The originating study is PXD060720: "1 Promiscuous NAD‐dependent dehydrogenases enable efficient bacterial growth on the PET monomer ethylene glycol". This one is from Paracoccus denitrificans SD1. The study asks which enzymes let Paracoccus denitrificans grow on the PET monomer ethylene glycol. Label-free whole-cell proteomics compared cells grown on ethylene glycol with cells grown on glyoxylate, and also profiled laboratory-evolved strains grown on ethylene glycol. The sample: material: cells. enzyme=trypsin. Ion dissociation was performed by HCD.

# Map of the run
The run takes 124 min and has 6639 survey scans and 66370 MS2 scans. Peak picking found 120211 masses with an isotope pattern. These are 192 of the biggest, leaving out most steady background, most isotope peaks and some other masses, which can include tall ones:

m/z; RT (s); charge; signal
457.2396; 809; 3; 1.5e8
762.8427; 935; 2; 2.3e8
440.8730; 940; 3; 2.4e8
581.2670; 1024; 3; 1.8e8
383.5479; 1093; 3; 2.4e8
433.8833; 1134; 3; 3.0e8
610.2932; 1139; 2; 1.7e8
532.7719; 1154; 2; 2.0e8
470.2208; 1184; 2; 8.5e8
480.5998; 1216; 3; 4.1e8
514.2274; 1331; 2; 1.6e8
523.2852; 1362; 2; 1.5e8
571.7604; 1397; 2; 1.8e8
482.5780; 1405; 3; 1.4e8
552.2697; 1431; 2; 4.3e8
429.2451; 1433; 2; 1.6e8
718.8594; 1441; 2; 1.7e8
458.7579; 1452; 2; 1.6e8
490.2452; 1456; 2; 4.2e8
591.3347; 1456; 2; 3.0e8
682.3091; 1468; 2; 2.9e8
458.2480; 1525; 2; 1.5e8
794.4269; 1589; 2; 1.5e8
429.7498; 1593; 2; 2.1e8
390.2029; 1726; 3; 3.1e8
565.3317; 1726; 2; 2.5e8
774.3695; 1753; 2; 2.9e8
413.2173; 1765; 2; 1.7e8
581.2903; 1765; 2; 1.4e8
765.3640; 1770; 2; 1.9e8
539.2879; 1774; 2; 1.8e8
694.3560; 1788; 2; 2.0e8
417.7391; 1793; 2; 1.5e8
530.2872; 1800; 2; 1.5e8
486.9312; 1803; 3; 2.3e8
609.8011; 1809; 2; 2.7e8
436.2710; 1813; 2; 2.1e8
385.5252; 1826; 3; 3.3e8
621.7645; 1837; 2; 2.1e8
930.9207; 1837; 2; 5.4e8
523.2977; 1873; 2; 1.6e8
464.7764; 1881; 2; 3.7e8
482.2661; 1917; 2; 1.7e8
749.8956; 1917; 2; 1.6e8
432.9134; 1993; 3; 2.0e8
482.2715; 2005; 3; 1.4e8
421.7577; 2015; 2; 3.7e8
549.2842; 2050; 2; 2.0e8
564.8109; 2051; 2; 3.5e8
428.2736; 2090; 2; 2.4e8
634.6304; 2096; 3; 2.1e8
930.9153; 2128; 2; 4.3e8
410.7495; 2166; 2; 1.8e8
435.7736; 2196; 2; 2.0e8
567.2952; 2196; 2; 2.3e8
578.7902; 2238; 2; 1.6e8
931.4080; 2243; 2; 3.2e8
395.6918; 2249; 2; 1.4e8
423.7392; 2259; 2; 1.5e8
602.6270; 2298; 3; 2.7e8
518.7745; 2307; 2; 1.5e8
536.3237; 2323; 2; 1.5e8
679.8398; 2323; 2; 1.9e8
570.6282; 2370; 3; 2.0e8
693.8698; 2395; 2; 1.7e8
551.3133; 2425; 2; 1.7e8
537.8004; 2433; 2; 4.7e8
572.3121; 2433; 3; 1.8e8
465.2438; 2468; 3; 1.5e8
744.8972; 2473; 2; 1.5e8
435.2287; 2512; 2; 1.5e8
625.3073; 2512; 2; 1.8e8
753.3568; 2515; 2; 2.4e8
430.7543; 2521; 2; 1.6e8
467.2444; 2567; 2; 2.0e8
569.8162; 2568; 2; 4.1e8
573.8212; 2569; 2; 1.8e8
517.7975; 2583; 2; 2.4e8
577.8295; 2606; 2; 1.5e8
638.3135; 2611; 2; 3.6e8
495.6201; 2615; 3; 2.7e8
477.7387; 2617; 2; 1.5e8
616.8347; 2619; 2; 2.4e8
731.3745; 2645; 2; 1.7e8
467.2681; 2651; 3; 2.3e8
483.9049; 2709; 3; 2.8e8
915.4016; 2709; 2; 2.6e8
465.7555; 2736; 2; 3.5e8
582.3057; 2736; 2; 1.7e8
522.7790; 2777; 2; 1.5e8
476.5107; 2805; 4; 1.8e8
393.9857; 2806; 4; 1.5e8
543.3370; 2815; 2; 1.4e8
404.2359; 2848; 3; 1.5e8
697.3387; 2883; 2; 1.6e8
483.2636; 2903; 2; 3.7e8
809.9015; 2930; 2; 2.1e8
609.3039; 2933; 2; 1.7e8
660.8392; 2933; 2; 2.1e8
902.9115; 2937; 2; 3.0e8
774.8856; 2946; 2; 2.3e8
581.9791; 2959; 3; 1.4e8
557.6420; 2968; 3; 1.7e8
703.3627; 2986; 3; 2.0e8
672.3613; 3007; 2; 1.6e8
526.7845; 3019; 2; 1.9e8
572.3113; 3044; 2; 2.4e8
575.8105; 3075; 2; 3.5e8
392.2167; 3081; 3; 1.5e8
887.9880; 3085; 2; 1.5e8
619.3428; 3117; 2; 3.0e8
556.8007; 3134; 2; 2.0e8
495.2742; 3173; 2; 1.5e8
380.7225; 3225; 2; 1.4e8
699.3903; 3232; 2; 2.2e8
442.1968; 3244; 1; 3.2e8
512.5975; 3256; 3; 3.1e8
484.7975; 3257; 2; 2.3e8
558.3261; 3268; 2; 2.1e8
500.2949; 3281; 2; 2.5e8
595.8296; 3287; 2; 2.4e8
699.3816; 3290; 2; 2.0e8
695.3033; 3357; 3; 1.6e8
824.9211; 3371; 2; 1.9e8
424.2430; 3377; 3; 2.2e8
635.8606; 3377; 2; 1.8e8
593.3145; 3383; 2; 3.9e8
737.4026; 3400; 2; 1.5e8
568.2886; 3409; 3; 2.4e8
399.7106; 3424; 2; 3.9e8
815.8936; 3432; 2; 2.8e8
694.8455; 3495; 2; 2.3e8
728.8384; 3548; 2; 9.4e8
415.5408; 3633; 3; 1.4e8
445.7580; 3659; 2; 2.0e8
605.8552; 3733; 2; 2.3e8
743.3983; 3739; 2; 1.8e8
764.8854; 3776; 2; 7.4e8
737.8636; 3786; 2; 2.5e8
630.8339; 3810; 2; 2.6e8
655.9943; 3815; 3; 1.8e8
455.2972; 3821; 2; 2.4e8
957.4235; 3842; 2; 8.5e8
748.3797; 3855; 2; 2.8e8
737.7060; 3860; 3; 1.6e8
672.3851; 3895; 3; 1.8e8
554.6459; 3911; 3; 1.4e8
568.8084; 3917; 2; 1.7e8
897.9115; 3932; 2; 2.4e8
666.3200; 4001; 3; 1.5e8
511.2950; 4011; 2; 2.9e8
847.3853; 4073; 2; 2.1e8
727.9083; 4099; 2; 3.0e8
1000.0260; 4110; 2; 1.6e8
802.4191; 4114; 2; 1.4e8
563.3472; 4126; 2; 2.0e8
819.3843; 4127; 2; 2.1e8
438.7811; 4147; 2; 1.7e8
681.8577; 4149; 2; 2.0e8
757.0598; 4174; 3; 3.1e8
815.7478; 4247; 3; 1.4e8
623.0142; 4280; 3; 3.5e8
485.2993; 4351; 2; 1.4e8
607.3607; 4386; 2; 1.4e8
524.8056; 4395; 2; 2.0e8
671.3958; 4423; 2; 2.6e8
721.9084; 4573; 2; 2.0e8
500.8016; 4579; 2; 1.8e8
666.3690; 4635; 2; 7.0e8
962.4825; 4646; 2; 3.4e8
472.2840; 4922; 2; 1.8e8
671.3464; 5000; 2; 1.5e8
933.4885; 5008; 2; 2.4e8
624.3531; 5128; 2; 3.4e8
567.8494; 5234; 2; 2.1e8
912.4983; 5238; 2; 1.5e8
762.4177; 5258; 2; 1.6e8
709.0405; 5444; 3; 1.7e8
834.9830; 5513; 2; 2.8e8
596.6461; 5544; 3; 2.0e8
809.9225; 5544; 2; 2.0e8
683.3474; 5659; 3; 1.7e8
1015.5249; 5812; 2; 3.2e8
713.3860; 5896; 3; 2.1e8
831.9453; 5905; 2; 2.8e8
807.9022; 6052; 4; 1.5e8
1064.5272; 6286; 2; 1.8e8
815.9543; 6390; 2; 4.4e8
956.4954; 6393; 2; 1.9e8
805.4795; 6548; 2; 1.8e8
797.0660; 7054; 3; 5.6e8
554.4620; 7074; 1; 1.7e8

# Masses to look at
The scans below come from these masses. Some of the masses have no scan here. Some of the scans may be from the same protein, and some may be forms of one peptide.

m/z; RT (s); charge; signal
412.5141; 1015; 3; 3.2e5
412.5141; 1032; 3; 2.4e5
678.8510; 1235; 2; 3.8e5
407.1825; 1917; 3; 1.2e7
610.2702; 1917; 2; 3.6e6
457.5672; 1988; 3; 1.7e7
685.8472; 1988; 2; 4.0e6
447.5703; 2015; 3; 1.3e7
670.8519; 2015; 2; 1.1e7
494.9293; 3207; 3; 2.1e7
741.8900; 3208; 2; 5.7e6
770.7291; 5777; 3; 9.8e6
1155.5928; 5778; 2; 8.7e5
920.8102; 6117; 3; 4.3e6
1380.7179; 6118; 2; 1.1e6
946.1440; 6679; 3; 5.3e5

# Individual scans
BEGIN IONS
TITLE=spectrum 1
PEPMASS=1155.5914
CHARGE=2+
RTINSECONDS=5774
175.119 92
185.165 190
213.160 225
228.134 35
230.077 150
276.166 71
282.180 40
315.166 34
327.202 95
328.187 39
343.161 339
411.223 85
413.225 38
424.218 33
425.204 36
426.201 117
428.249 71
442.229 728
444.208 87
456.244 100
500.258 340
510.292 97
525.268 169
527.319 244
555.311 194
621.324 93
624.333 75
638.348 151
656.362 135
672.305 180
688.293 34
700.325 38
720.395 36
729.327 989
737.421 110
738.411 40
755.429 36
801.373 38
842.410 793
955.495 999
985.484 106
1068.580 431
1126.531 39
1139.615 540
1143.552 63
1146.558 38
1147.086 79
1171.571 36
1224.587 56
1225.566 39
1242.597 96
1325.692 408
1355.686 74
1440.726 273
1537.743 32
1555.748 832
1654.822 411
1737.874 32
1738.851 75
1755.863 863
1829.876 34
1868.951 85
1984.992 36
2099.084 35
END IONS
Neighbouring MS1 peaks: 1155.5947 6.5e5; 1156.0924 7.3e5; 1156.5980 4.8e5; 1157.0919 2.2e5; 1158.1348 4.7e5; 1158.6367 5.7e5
Assigned peaks:
175.119: y(1)
276.166: y(2)
413.225: y(3)
500.258: y(4)
672.305: y(6)
729.327: y(7)
842.410: y(8)
955.495: y(9)
1068.580: y(10)
1139.615: y(11)
1325.692: y(12)
1440.726: y(13)
1555.748: y(14)
1654.822: y(15)
1755.863: y(16)
1868.951: y(17)
213.160: b(2)
327.202: b(3)
442.229: b(4)
555.311: b(5)
656.362: b(6)
755.429: b(7)
985.484: b(9)
1171.571: b(10)
1242.597: b(11)
1355.686: b(12)
1537.743: y(14)-H2O
1738.851: y(16)-NH3
424.218: b(4)-H2O
425.204: b(4)-NH3
638.348: b(6)-H2O
737.421: b(7)-H2O
1224.587: b(11)-H2O
1225.566: b(11)-NH3
185.165: a(2)
527.319: a(5)
1147.086: parent-NH3 2+
228.134: int LN
230.077: int ND
343.161: int LND
444.208: int NDIT
456.244: int LNDI
Match: VLNDITVDDWAIIIGGDSHTR [confident]

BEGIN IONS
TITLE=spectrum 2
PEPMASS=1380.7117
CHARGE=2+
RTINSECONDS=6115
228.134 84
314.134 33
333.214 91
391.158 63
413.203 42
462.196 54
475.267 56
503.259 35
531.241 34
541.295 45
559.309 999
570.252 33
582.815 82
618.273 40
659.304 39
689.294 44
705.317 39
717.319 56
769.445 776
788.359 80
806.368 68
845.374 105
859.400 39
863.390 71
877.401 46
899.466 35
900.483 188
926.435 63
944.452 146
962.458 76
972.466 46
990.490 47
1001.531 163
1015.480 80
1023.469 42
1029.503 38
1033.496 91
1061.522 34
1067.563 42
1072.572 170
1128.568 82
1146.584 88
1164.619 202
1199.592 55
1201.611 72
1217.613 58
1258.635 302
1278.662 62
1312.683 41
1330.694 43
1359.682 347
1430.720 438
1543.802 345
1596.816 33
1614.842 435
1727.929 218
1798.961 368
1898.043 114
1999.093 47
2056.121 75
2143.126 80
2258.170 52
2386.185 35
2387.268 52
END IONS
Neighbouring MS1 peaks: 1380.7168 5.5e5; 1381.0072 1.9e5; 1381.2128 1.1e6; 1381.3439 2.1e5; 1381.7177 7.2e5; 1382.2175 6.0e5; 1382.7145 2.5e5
Assigned peaks:
333.214: y(3)
559.309: y(5)
769.445: y(7)
900.483: y(8)
1001.531: y(9)
1072.572: y(10)
1201.611: y(11)
1258.635: y(12)
1359.682: y(13)
1430.720: y(14)
1543.802: y(15)
1614.842: y(16)
1727.929: y(17)
1798.961: y(18)
1898.043: y(19)
1999.093: y(20)
2056.121: y(21)
2143.126: y(22)
2258.170: y(23)
2386.185: y(25)
228.134: b(3)
503.259: b(6)
705.317: b(8)
863.390: b(10)
962.458: b(11)
1033.496: b(12)
1146.584: b(13)
1217.613: b(14)
1330.694: b(15)
541.295: y(5)-H2O
1596.816: y(16)-H2O
845.374: b(10)-H2O
944.452: b(11)-H2O
1015.480: b(12)-H2O
1128.568: b(13)-H2O
1199.592: b(14)-H2O
1312.683: b(15)-H2O
475.267: a(6)
314.134: int PES
391.158: int FGAD
413.203: int PESV
Match: GVAFGADSGTVALALATGEATMPIPESVK [confident]

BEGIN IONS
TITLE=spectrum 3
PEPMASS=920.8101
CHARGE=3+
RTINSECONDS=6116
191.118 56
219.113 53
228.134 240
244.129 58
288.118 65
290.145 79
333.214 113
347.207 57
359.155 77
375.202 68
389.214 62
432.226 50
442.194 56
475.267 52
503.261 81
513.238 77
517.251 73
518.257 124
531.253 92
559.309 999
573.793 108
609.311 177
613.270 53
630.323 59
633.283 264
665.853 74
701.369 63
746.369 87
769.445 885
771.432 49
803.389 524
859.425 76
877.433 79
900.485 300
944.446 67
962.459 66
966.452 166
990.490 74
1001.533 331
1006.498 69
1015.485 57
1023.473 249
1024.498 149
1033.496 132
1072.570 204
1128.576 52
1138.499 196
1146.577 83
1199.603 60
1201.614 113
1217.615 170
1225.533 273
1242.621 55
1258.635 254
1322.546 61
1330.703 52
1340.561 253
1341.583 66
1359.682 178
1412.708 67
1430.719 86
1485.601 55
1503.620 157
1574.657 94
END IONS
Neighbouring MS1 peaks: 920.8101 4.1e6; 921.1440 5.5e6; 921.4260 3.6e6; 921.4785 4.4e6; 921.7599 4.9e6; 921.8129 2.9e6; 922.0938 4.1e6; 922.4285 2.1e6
Same neutral mass as scan 2, at another charge and at about the same time. The peaks in common include that scan's y(7), y(8), y(9), y(10), y(11), y(12), y(13) and y(14).
Assigned peaks:
333.214: y(3)
559.309: y(5)
769.445: y(7)
900.485: y(8)
1001.533: y(9)
1072.570: y(10)
1201.614: y(11)
1258.635: y(12)
1359.682: y(13)
1430.719: y(14)
228.134: b(3)
375.202: b(4)
432.226: b(5)
503.261: b(6)
962.459: b(11)
1033.496: b(12)
1146.577: b(13)
1217.615: b(14)
1330.703: b(15)
1412.708: y(14)-H2O
944.446: b(11)-H2O
1015.485: b(12)-H2O
1128.576: b(13)-H2O
1199.603: b(14)-H2O
347.207: a(4)
475.267: a(6)
191.118: int AF-CO
219.113: int AF
288.118: int TGE
359.155: int ATGE
Match: GVAFGADSGTVALALATGEATMPIPESVK [confident]

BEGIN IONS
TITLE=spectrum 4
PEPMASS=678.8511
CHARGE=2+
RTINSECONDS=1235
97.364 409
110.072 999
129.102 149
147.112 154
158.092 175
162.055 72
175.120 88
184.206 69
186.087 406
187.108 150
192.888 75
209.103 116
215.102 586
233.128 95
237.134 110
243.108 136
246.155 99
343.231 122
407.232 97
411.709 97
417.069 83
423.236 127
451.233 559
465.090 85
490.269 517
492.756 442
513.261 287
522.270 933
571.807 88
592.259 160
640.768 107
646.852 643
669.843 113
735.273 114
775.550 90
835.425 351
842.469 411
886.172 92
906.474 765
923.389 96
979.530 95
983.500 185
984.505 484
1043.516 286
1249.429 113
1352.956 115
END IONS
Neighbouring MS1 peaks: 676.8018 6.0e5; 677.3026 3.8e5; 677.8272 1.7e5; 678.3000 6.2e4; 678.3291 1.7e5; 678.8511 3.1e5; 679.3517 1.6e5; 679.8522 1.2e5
Assigned peaks:
147.112: y(1)
407.232: y(3)
835.425: y(7)
906.474: y(8)
1043.516: y(9)
571.807: y(10) 2+
215.102: b(2)
451.233: b(4)
522.270: b(5)
411.709: b(8) 2+
129.102: y(1)-H2O
343.231: y(3)-CH4SO
842.469: y(8)-CH4SO
979.530: y(9)-CH4SO
513.261: y(9)-H2O 2+
187.108: a(2)
423.236: a(4)
646.852: parent-CH4SO 2+
669.843: parent-H2O 2+
209.103: int HA
237.134: int VH
110.072: imm H
Match: DVVHATQAQM[Oxidation]LK [confident]

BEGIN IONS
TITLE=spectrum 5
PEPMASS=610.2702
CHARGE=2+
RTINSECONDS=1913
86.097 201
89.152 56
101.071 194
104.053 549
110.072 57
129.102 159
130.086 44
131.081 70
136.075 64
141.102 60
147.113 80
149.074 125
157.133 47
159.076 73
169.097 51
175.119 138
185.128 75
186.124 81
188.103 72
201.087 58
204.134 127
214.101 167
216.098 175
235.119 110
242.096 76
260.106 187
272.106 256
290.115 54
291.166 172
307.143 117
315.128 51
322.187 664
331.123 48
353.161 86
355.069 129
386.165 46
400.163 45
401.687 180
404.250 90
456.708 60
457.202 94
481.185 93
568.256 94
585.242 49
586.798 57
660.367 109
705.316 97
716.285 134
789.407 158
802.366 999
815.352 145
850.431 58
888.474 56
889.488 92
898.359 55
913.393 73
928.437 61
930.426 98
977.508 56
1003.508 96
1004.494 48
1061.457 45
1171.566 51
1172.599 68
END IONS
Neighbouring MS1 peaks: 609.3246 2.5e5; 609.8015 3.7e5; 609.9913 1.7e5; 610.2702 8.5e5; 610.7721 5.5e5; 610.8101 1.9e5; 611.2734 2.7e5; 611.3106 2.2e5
Assigned peaks:
175.119: y(1)
322.187: y(2)
568.256: y(4)
705.316: y(5)
353.161: y(5) 2+
802.366: y(6)
401.687: y(6) 2+
930.426: y(7)
1061.457: y(8)
159.076: b(2)
290.115: b(3)
898.359: b(8)
913.393: y(7)-NH3
456.708: y(7)-H2O 2+
457.202: y(7)-NH3 2+
272.106: b(3)-H2O
400.163: b(4)-H2O
131.081: a(2)
235.119: int PH
260.106: int MQ
481.185: int PHMD
101.071: imm Q
104.053: imm M
110.072: imm H
Match: GTMQPHMDFR [confident]
Probably co-isolated: NTDVEGSDIIR, charge 2, m/z 609.80; its peaks: b(2) 216.098, b(3) 331.123, y(6) 660.367, y(7) 789.407, y(8) 888.474, y(9) 1003.508

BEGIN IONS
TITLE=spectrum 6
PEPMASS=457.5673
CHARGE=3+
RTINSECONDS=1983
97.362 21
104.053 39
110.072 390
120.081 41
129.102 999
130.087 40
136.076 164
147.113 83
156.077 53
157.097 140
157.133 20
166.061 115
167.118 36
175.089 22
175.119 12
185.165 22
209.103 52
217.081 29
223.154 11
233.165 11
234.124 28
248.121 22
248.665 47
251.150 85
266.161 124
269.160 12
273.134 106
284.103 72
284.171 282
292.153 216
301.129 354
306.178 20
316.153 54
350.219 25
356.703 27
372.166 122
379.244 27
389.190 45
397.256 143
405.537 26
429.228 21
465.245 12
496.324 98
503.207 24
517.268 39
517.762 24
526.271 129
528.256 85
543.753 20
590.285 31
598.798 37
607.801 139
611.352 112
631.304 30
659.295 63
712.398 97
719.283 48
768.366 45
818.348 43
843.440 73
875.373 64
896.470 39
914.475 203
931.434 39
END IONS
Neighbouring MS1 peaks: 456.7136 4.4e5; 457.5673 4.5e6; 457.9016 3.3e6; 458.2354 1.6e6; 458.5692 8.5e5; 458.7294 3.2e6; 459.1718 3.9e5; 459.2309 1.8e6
Assigned peaks:
147.113: y(1)
284.171: y(2)
397.256: y(3)
496.324: y(4)
248.665: y(4) 2+
611.352: y(5)
306.178: y(5) 2+
712.398: y(6)
356.703: y(6) 2+
843.440: y(7)
914.475: y(8)
526.271: y(9) 2+
607.801: y(10) 2+
405.537: y(10) 3+
157.097: b(2)
528.256: b(5)
659.295: b(6)
875.373: b(8)
130.087: y(1)-NH3
266.161: y(2)-H2O
379.244: y(3)-H2O
896.470: y(8)-H2O
517.268: y(9)-H2O 2+
517.762: y(9)-NH3 2+
598.798: y(10)-H2O 2+
129.102: a(2)
631.304: a(6)
209.103: int HA
217.081: int TD
223.154: int IH-CO
251.150: int IH
273.134: int YH-CO
301.129: int YH
350.219: int VIH
372.166: int YHA
465.245: int DVIH
503.207: int YHAM
104.053: imm M
110.072: imm H
136.076: imm Y
Match: GVYHAMTDVIHK [confident]

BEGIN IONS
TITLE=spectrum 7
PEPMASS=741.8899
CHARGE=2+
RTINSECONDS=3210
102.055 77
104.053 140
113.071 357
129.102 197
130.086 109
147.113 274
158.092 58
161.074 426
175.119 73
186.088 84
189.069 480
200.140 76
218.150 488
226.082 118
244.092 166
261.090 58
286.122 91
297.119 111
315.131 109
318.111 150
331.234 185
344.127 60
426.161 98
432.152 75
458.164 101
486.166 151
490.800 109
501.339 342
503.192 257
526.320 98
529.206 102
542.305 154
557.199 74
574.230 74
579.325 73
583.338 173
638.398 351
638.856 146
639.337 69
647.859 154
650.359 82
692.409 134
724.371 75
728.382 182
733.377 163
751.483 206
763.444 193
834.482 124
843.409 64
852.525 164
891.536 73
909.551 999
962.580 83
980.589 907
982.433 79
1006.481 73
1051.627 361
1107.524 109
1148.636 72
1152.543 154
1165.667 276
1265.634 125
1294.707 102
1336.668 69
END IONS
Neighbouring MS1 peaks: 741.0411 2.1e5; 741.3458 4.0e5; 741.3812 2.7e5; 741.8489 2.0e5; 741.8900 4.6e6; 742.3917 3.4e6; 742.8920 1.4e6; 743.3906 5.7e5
Assigned peaks:
147.113: y(1)
218.150: y(2)
331.234: y(3)
501.339: y(5)
638.398: y(6)
751.483: y(7)
852.525: y(8)
909.551: y(9)
980.589: y(10)
490.800: y(10) 2+
1051.627: y(11)
526.320: y(11) 2+
1165.667: y(12)
583.338: y(12) 2+
1294.707: y(13)
647.859: y(13) 2+
189.069: b(2)
318.111: b(3)
432.152: b(4)
503.192: b(5)
574.230: b(6)
982.433: b(10)
1152.543: b(12)
1265.634: b(13)
1336.668: b(14)
129.102: y(1)-H2O
130.086: y(1)-NH3
200.140: y(2)-H2O
891.536: y(9)-H2O
962.580: y(10)-H2O
1148.636: y(12)-NH3
638.856: y(13)-H2O 2+
486.166: b(5)-NH3
557.199: b(6)-NH3
161.074: a(2)
733.377: parent-NH3 2+
158.092: int NA-CO
186.088: int NA
226.082: int EN-H2O
244.092: int EN
261.090: int ME
297.119: int ENA-H2O
315.131: int ENA
102.055: imm E
104.053: imm M
Match: GMENAAGTLHGLIAK [confident]

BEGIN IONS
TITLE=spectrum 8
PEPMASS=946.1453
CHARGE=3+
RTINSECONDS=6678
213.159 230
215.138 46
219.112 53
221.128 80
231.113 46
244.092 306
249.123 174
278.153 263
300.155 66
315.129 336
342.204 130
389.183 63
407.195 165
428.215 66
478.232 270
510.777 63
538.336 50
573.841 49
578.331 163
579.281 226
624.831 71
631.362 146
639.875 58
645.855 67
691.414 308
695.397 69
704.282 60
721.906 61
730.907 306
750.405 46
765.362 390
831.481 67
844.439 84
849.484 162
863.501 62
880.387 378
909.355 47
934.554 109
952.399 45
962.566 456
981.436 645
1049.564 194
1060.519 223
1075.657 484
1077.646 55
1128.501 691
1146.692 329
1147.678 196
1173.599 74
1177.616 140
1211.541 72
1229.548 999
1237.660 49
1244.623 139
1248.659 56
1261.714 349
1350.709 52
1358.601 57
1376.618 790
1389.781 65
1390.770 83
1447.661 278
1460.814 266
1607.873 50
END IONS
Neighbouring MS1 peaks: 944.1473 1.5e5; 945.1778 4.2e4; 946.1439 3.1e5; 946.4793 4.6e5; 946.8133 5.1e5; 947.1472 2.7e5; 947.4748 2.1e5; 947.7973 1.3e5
Assigned peaks:
278.153: y(2)
407.195: y(3)
478.232: y(4)
579.281: y(5)
765.362: y(6)
880.387: y(7)
981.436: y(8)
1128.501: y(9)
1229.548: y(10)
1376.618: y(11)
1447.661: y(12)
213.159: b(2)
342.204: b(3)
578.331: b(5)
691.414: b(6)
849.484: b(8)
962.566: b(9)
1075.657: b(10)
538.336: b(10) 2+
1146.692: b(11)
573.841: b(11) 2+
1261.714: b(12)
631.362: b(12) 2+
1389.781: b(13)
695.397: b(13) 2+
1460.814: b(14)
730.907: b(14) 2+
1607.873: b(15)
389.183: y(3)-H2O
1211.541: y(10)-H2O
1358.601: y(11)-H2O
831.481: b(8)-H2O
721.906: b(14)-H2O 2+
215.138: int TL
219.112: int AF
221.128: int FT-CO
231.113: int FT-H2O
244.092: int DQ
249.123: int FT
300.155: int LAD
315.129: int ADQ
428.215: int LADQ
Match: VIEVHIGTLLADQAFTFTDWTAEMK [confident]

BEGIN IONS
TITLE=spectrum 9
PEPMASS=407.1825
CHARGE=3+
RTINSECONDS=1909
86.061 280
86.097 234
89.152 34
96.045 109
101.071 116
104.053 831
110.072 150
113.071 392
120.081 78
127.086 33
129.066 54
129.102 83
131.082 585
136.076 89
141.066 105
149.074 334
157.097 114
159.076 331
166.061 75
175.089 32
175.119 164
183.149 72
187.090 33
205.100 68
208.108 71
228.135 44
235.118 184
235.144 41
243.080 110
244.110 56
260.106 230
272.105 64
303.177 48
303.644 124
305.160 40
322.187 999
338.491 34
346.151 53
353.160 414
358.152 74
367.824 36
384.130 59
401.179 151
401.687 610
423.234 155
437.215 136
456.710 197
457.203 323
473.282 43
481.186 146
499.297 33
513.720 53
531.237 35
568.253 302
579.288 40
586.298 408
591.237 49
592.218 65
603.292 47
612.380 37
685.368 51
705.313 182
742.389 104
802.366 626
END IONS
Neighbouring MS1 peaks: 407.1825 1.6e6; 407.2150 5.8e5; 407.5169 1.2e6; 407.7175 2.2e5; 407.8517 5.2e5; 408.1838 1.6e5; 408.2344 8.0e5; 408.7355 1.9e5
Same neutral mass as scan 5, in a different charge state and at about the same time. The peaks in common include scan 5's b(2), y(1), y(2), y(4), y(5), y(5) 2+, y(6) and y(6) 2+.
Assigned peaks:
175.119: y(1)
322.187: y(2)
437.215: y(3)
568.253: y(4)
705.313: y(5)
353.160: y(5) 2+
802.366: y(6)
401.687: y(6) 2+
531.237: y(8) 2+
159.076: b(2)
305.160: y(2)-NH3
456.710: y(7)-H2O 2+
457.203: y(7)-NH3 2+
141.066: b(2)-H2O
272.105: b(3)-H2O
131.082: a(2)
401.179: parent-H2O 3+
235.118: int PH
260.106: int MQ
384.130: int HMD
481.186: int PHMD
101.071: imm Q
104.053: imm M
110.072: imm H
120.081: imm F
Match: GTMQPHMDFR [confident]
Probably co-isolated: AGVYTFR, charge 2, m/z 407.22; its peaks: b(2) 129.066, b(3) 228.135, y(3) 423.234, y(4) 586.298, y(5) 685.368, y(6) 742.389

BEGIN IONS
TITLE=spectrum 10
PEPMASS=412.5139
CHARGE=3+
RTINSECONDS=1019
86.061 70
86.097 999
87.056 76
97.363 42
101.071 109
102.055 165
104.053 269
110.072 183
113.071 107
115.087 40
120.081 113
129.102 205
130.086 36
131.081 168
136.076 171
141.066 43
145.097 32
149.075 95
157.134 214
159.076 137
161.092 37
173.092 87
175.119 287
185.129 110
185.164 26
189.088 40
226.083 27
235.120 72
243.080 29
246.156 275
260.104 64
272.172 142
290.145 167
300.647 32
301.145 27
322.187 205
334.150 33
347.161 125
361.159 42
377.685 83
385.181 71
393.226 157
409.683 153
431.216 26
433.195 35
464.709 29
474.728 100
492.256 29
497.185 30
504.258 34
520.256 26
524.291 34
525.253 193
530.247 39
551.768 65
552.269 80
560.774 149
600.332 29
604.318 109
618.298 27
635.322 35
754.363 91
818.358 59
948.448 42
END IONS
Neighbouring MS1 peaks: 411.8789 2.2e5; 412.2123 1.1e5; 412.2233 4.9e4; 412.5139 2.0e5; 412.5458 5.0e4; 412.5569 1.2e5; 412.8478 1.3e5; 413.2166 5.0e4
Compared with scan 5, this peptide measures about 15.99 Da heavier. Shared peaks include that scan's b(2), y(1) and y(2). Moved by the same mass, divided by the ion's charge: that scan's y(5) 2+ to 361.159, y(6) to 818.358, y(6) 2+ to 409.683.
Assigned peaks:
175.119: y(1)
322.187: y(2)
361.159: y(5) 2+
818.358: y(6)
409.683: y(6) 2+
159.076: b(2)
754.363: y(6)-CH4SO
377.685: y(6)-CH4SO 2+
464.709: y(7)-H2O 2+
141.066: b(2)-H2O
131.081: a(2)
101.071: imm Q
104.053: imm M
110.072: imm H
120.081: imm F
Match: GTMQPHM[Oxidation]DFR [confident]

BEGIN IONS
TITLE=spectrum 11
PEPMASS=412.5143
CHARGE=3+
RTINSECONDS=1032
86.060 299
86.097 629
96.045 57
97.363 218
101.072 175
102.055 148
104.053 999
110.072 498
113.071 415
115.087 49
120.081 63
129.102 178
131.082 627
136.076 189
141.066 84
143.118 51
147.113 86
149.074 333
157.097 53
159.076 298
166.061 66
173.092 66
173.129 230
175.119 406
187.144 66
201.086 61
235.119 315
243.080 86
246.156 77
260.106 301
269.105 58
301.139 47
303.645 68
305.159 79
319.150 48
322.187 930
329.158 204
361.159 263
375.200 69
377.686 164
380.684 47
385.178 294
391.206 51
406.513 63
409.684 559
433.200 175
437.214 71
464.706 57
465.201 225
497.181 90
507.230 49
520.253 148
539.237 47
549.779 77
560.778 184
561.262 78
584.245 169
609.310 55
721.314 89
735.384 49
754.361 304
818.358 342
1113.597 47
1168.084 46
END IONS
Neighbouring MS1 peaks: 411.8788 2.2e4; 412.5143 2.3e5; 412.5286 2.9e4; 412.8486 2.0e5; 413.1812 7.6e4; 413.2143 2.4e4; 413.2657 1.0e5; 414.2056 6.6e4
Same precursor as scan 10 and at about the same time. Shared peaks include scan 10's b(2), y(1), y(2), y(5) 2+, y(6) and y(6) 2+.
Assigned peaks:
175.119: y(1)
322.187: y(2)
437.214: y(3)
584.245: y(4)
721.314: y(5)
361.159: y(5) 2+
818.358: y(6)
409.684: y(6) 2+
539.237: y(8) 2+
159.076: b(2)
305.159: y(2)-NH3
520.253: y(4)-CH4SO
329.158: y(5)-CH4SO 2+
754.361: y(6)-CH4SO
377.686: y(6)-CH4SO 2+
464.706: y(7)-H2O 2+
465.201: y(7)-NH3 2+
141.066: b(2)-H2O
131.082: a(2)
406.513: parent-H2O 3+
235.119: int PH
260.106: int MQ
497.181: int PHM[Oxidation]D
101.072: imm Q
104.053: imm M
110.072: imm H
120.081: imm F
Match: GTMQPHM[Oxidation]DFR [confident]

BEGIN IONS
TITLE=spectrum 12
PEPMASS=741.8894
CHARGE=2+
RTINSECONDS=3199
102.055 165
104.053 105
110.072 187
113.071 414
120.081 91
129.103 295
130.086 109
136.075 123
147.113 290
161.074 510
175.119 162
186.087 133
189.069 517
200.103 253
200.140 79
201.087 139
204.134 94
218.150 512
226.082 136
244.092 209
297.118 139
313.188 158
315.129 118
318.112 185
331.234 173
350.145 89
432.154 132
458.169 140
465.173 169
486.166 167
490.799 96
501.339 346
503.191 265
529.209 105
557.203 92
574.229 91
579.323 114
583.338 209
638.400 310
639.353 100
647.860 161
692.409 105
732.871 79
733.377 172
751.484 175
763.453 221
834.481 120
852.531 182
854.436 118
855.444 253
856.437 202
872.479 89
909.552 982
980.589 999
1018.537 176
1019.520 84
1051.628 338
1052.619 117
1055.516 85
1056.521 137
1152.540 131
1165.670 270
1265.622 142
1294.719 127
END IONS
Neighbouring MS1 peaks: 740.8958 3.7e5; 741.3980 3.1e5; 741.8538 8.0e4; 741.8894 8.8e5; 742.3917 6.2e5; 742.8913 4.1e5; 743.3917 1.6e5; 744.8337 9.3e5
The same precursor as scan 7 and at about the same time. Shared peaks include scan 7's y(9), y(10), y(10) 2+, y(11), y(12), y(12) 2+, y(13) and y(13) 2+.
Assigned peaks:
147.113: y(1)
218.150: y(2)
331.234: y(3)
501.339: y(5)
638.400: y(6)
751.484: y(7)
852.531: y(8)
909.552: y(9)
980.589: y(10)
490.799: y(10) 2+
1051.628: y(11)
1165.670: y(12)
583.338: y(12) 2+
1294.719: y(13)
647.860: y(13) 2+
189.069: b(2)
318.112: b(3)
432.154: b(4)
503.191: b(5)
574.229: b(6)
1152.540: b(12)
1265.622: b(13)
129.103: y(1)-H2O
130.086: y(1)-NH3
200.140: y(2)-H2O
639.353: y(13)-NH3 2+
486.166: b(5)-NH3
557.203: b(6)-NH3
161.074: a(2)
733.377: parent-NH3 2+
186.087: int NA
200.103: int AAG
226.082: int EN-H2O
244.092: int EN
297.118: int ENA-H2O
315.129: int ENA
102.055: imm E
104.053: imm M
110.072: imm H
Match: GMENAAGTLHGLIAK [confident]

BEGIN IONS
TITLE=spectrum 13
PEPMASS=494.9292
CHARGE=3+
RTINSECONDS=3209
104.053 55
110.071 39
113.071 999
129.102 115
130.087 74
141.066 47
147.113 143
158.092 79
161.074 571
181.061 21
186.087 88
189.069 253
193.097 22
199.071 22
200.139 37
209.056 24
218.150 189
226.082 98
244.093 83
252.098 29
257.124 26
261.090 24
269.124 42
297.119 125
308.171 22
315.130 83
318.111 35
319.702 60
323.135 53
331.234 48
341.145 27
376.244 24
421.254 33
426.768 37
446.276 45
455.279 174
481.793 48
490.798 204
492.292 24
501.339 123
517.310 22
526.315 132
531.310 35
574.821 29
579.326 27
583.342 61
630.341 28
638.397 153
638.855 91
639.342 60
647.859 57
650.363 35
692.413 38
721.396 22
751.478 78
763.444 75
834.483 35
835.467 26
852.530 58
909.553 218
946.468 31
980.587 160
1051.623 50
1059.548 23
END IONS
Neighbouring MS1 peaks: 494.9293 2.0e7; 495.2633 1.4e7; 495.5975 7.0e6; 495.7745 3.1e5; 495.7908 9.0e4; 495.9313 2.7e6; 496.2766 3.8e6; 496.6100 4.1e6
Same neutral mass as scan 7, in a different charge state and at about the same time. Recurring here: that scan's y(8), y(9), y(10), y(10) 2+, y(11), y(11) 2+, y(12) 2+ and y(13) 2+.
Assigned peaks:
147.113: y(1)
218.150: y(2)
331.234: y(3)
501.339: y(5)
638.397: y(6)
319.702: y(6) 2+
751.478: y(7)
376.244: y(7) 2+
852.530: y(8)
426.768: y(8) 2+
909.553: y(9)
455.279: y(9) 2+
980.587: y(10)
490.798: y(10) 2+
1051.623: y(11)
526.315: y(11) 2+
583.342: y(12) 2+
647.859: y(13) 2+
189.069: b(2)
318.111: b(3)
129.102: y(1)-H2O
130.087: y(1)-NH3
200.139: y(2)-H2O
446.276: y(9)-H2O 2+
481.793: y(10)-H2O 2+
517.310: y(11)-H2O 2+
574.821: y(12)-NH3 2+
638.855: y(13)-H2O 2+
639.342: y(13)-NH3 2+
161.074: a(2)
158.092: int NA-CO
186.087: int NA
226.082: int EN-H2O
244.093: int EN
257.124: int NAA
261.090: int ME
297.119: int ENA-H2O
308.171: int LHG
315.130: int ENA
421.254: int LHGL
104.053: imm M
110.071: imm H
Match: GMENAAGTLHGLIAK [confident]

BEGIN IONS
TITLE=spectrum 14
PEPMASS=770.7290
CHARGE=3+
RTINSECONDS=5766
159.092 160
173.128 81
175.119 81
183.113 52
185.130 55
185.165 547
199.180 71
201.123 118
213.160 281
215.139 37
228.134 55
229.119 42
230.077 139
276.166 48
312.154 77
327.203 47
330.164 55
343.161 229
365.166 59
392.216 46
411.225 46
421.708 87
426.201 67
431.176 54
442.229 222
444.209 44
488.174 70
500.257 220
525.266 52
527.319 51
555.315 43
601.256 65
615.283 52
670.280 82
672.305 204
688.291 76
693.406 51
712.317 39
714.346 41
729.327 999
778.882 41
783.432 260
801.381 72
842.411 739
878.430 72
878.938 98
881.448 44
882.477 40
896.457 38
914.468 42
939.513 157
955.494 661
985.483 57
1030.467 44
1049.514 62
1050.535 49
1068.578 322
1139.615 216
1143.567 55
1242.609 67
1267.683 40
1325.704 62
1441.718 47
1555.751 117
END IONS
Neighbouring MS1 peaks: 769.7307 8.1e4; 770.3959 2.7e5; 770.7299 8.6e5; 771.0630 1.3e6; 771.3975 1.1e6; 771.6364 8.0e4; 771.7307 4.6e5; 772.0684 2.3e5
Same neutral mass as scan 1, in a different charge state and at about the same time. Recurring here: that scan's y(6), y(7), y(8), y(9), y(10), y(11), y(12) and y(14).
Assigned peaks:
175.119: y(1)
276.166: y(2)
500.257: y(4)
615.283: y(5)
672.305: y(6)
729.327: y(7)
365.166: y(7) 2+
842.411: y(8)
421.708: y(8) 2+
955.494: y(9)
1068.578: y(10)
1139.615: y(11)
1325.704: y(12)
1555.751: y(14)
878.430: y(16) 2+
1049.514: y(19) 2+
213.160: b(2)
327.203: b(3)
442.229: b(4)
555.315: b(5)
985.483: b(9)
1242.609: b(11)
185.165: a(2)
527.319: a(5)
173.128: int TV-CO
183.113: int TV-H2O
185.130: int AI
201.123: int TV
215.139: int IT
228.134: int LN
229.119: int DI
230.077: int ND
312.154: int DIT-H2O
330.164: int DIT
343.161: int LND
431.176: int TVDD
444.209: int NDIT
488.174: int DDWA
159.092: imm W
878.938: y(16) 2+ isotope
Match: VLNDITVDDWAIIIGGDSHTR [confident]

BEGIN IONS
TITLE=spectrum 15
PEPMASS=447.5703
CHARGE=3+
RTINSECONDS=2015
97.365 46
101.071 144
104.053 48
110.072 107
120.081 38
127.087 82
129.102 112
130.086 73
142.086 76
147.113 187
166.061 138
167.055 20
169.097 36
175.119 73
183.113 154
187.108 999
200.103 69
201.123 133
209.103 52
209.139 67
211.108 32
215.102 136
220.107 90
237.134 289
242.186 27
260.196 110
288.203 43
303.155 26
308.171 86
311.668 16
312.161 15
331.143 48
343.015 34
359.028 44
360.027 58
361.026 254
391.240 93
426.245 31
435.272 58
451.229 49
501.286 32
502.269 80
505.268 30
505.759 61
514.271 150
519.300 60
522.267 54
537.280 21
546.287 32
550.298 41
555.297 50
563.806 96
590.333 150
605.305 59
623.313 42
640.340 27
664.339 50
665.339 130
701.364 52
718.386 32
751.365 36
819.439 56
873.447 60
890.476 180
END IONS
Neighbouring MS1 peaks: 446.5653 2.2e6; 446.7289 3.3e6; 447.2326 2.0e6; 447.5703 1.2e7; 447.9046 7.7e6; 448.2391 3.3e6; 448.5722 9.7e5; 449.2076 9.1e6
Relative to scan 4, the neutral mass is about 16.00 Da lighter. Recurring here: that scan's b(2), b(4), b(5) and y(1). Moved by the same mass, divided by the ion's charge: scan 4's y(3) to 391.240, y(7) to 819.439, y(8) to 890.476, y(10) 2+ to 563.806.
Assigned peaks:
147.113: y(1)
260.196: y(2)
391.240: y(3)
519.300: y(4)
590.333: y(5)
718.386: y(6)
819.439: y(7)
890.476: y(8)
514.271: y(9) 2+
563.806: y(10) 2+
215.102: b(2)
451.229: b(4)
522.267: b(5)
623.313: b(6)
312.161: b(6) 2+
129.102: y(1)-H2O
130.086: y(1)-NH3
242.186: y(2)-H2O
501.286: y(4)-H2O
502.269: y(4)-NH3
701.364: y(6)-NH3
873.447: y(8)-NH3
505.268: y(9)-H2O 2+
505.759: y(9)-NH3 2+
555.297: y(10)-NH3 2+
605.305: b(6)-H2O
303.155: b(6)-H2O 2+
187.108: a(2)
200.103: int QA
209.103: int HA
209.139: int VH-CO
237.134: int VH
308.171: int VHA
331.143: int AQM
101.071: imm Q
104.053: imm M
110.072: imm H
Match: DVVHATQAQMLK [confident]

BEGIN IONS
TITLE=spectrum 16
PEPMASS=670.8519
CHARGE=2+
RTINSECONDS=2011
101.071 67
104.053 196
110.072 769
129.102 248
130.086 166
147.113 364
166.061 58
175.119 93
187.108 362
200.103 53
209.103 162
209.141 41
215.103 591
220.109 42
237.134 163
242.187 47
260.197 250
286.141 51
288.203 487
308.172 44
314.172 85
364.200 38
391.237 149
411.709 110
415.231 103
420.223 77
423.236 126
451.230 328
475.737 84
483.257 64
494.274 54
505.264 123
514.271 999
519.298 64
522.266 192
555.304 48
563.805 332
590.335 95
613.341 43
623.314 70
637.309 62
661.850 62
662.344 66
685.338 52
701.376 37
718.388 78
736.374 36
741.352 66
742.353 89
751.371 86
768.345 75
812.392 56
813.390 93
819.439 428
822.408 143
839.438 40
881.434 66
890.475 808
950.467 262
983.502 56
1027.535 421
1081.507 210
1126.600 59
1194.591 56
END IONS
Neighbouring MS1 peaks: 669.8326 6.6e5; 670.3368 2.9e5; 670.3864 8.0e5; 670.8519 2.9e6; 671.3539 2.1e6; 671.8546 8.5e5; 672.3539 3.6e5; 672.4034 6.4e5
Same neutral mass as scan 15, in a different charge state and at about the same time. The peaks in common include scan 15's y(3), y(4), y(5), y(6), y(7), y(8), y(9) 2+ and y(10) 2+.
Assigned peaks:
147.113: y(1)
260.197: y(2)
391.237: y(3)
519.298: y(4)
590.335: y(5)
718.388: y(6)
819.439: y(7)
890.475: y(8)
1027.535: y(9)
514.271: y(9) 2+
1126.600: y(10)
563.805: y(10) 2+
613.341: y(11) 2+
215.103: b(2)
314.172: b(3)
451.230: b(4)
522.266: b(5)
623.314: b(6)
751.371: b(7)
822.408: b(8)
411.709: b(8) 2+
950.467: b(9)
475.737: b(9) 2+
1081.507: b(10)
1194.591: b(11)
129.102: y(1)-H2O
130.086: y(1)-NH3
242.187: y(2)-H2O
505.264: y(9)-H2O 2+
187.108: a(2)
423.236: a(4)
494.274: a(5)
661.850: parent-H2O 2+
662.344: parent-NH3 2+
200.103: int QA
209.103: int HA
209.141: int VH-CO
237.134: int VH
308.172: int VHA
101.071: imm Q
104.053: imm M
110.072: imm H
Match: DVVHATQAQMLK [confident]

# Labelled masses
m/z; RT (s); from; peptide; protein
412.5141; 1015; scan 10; GTMQPHM[Oxidation]DFR; Aconitase (A1BAT6)
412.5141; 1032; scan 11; GTMQPHM[Oxidation]DFR; Aconitase (A1BAT6)
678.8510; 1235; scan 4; DVVHATQAQM[Oxidation]LK; Aconitase (A1BAT6)
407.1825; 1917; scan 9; GTMQPHMDFR; Aconitase (A1BAT6)
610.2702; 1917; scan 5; GTMQPHMDFR; Aconitase (A1BAT6)
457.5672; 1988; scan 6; GVYHAMTDVIHK; Aconitase (A1BAT6)
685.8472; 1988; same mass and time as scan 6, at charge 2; GVYHAMTDVIHK; Aconitase (A1BAT6)
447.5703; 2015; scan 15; DVVHATQAQMLK; Aconitase (A1BAT6)
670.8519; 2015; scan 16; DVVHATQAQMLK; Aconitase (A1BAT6)
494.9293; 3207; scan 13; GMENAAGTLHGLIAK; Aconitase (A1BAT6)
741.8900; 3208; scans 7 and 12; GMENAAGTLHGLIAK; Aconitase (A1BAT6)
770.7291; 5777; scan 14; VLNDITVDDWAIIIGGDSHTR; Aconitase (A1BAT6)
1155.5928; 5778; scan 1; VLNDITVDDWAIIIGGDSHTR; Aconitase (A1BAT6)
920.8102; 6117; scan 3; GVAFGADSGTVALALATGEATMPIPESVK; Aconitase (A1BAT6)
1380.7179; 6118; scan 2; GVAFGADSGTVALALATGEATMPIPESVK; Aconitase (A1BAT6)
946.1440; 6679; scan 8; VIEVHIGTLLADQAFTFTDWTAEMK; Aconitase (A1BAT6)

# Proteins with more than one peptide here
- Scans 1, 2, 3, 4, 5, 6, 7, 8, 9, 10, 11, 12, 13, 14, 15 and 16: 7 peptides of Aconitase (Pden_4567, A1BAT6). These scans cover residues 508-540, 544-572, 577-598, 609-633 and 664-678 of its 930 residues.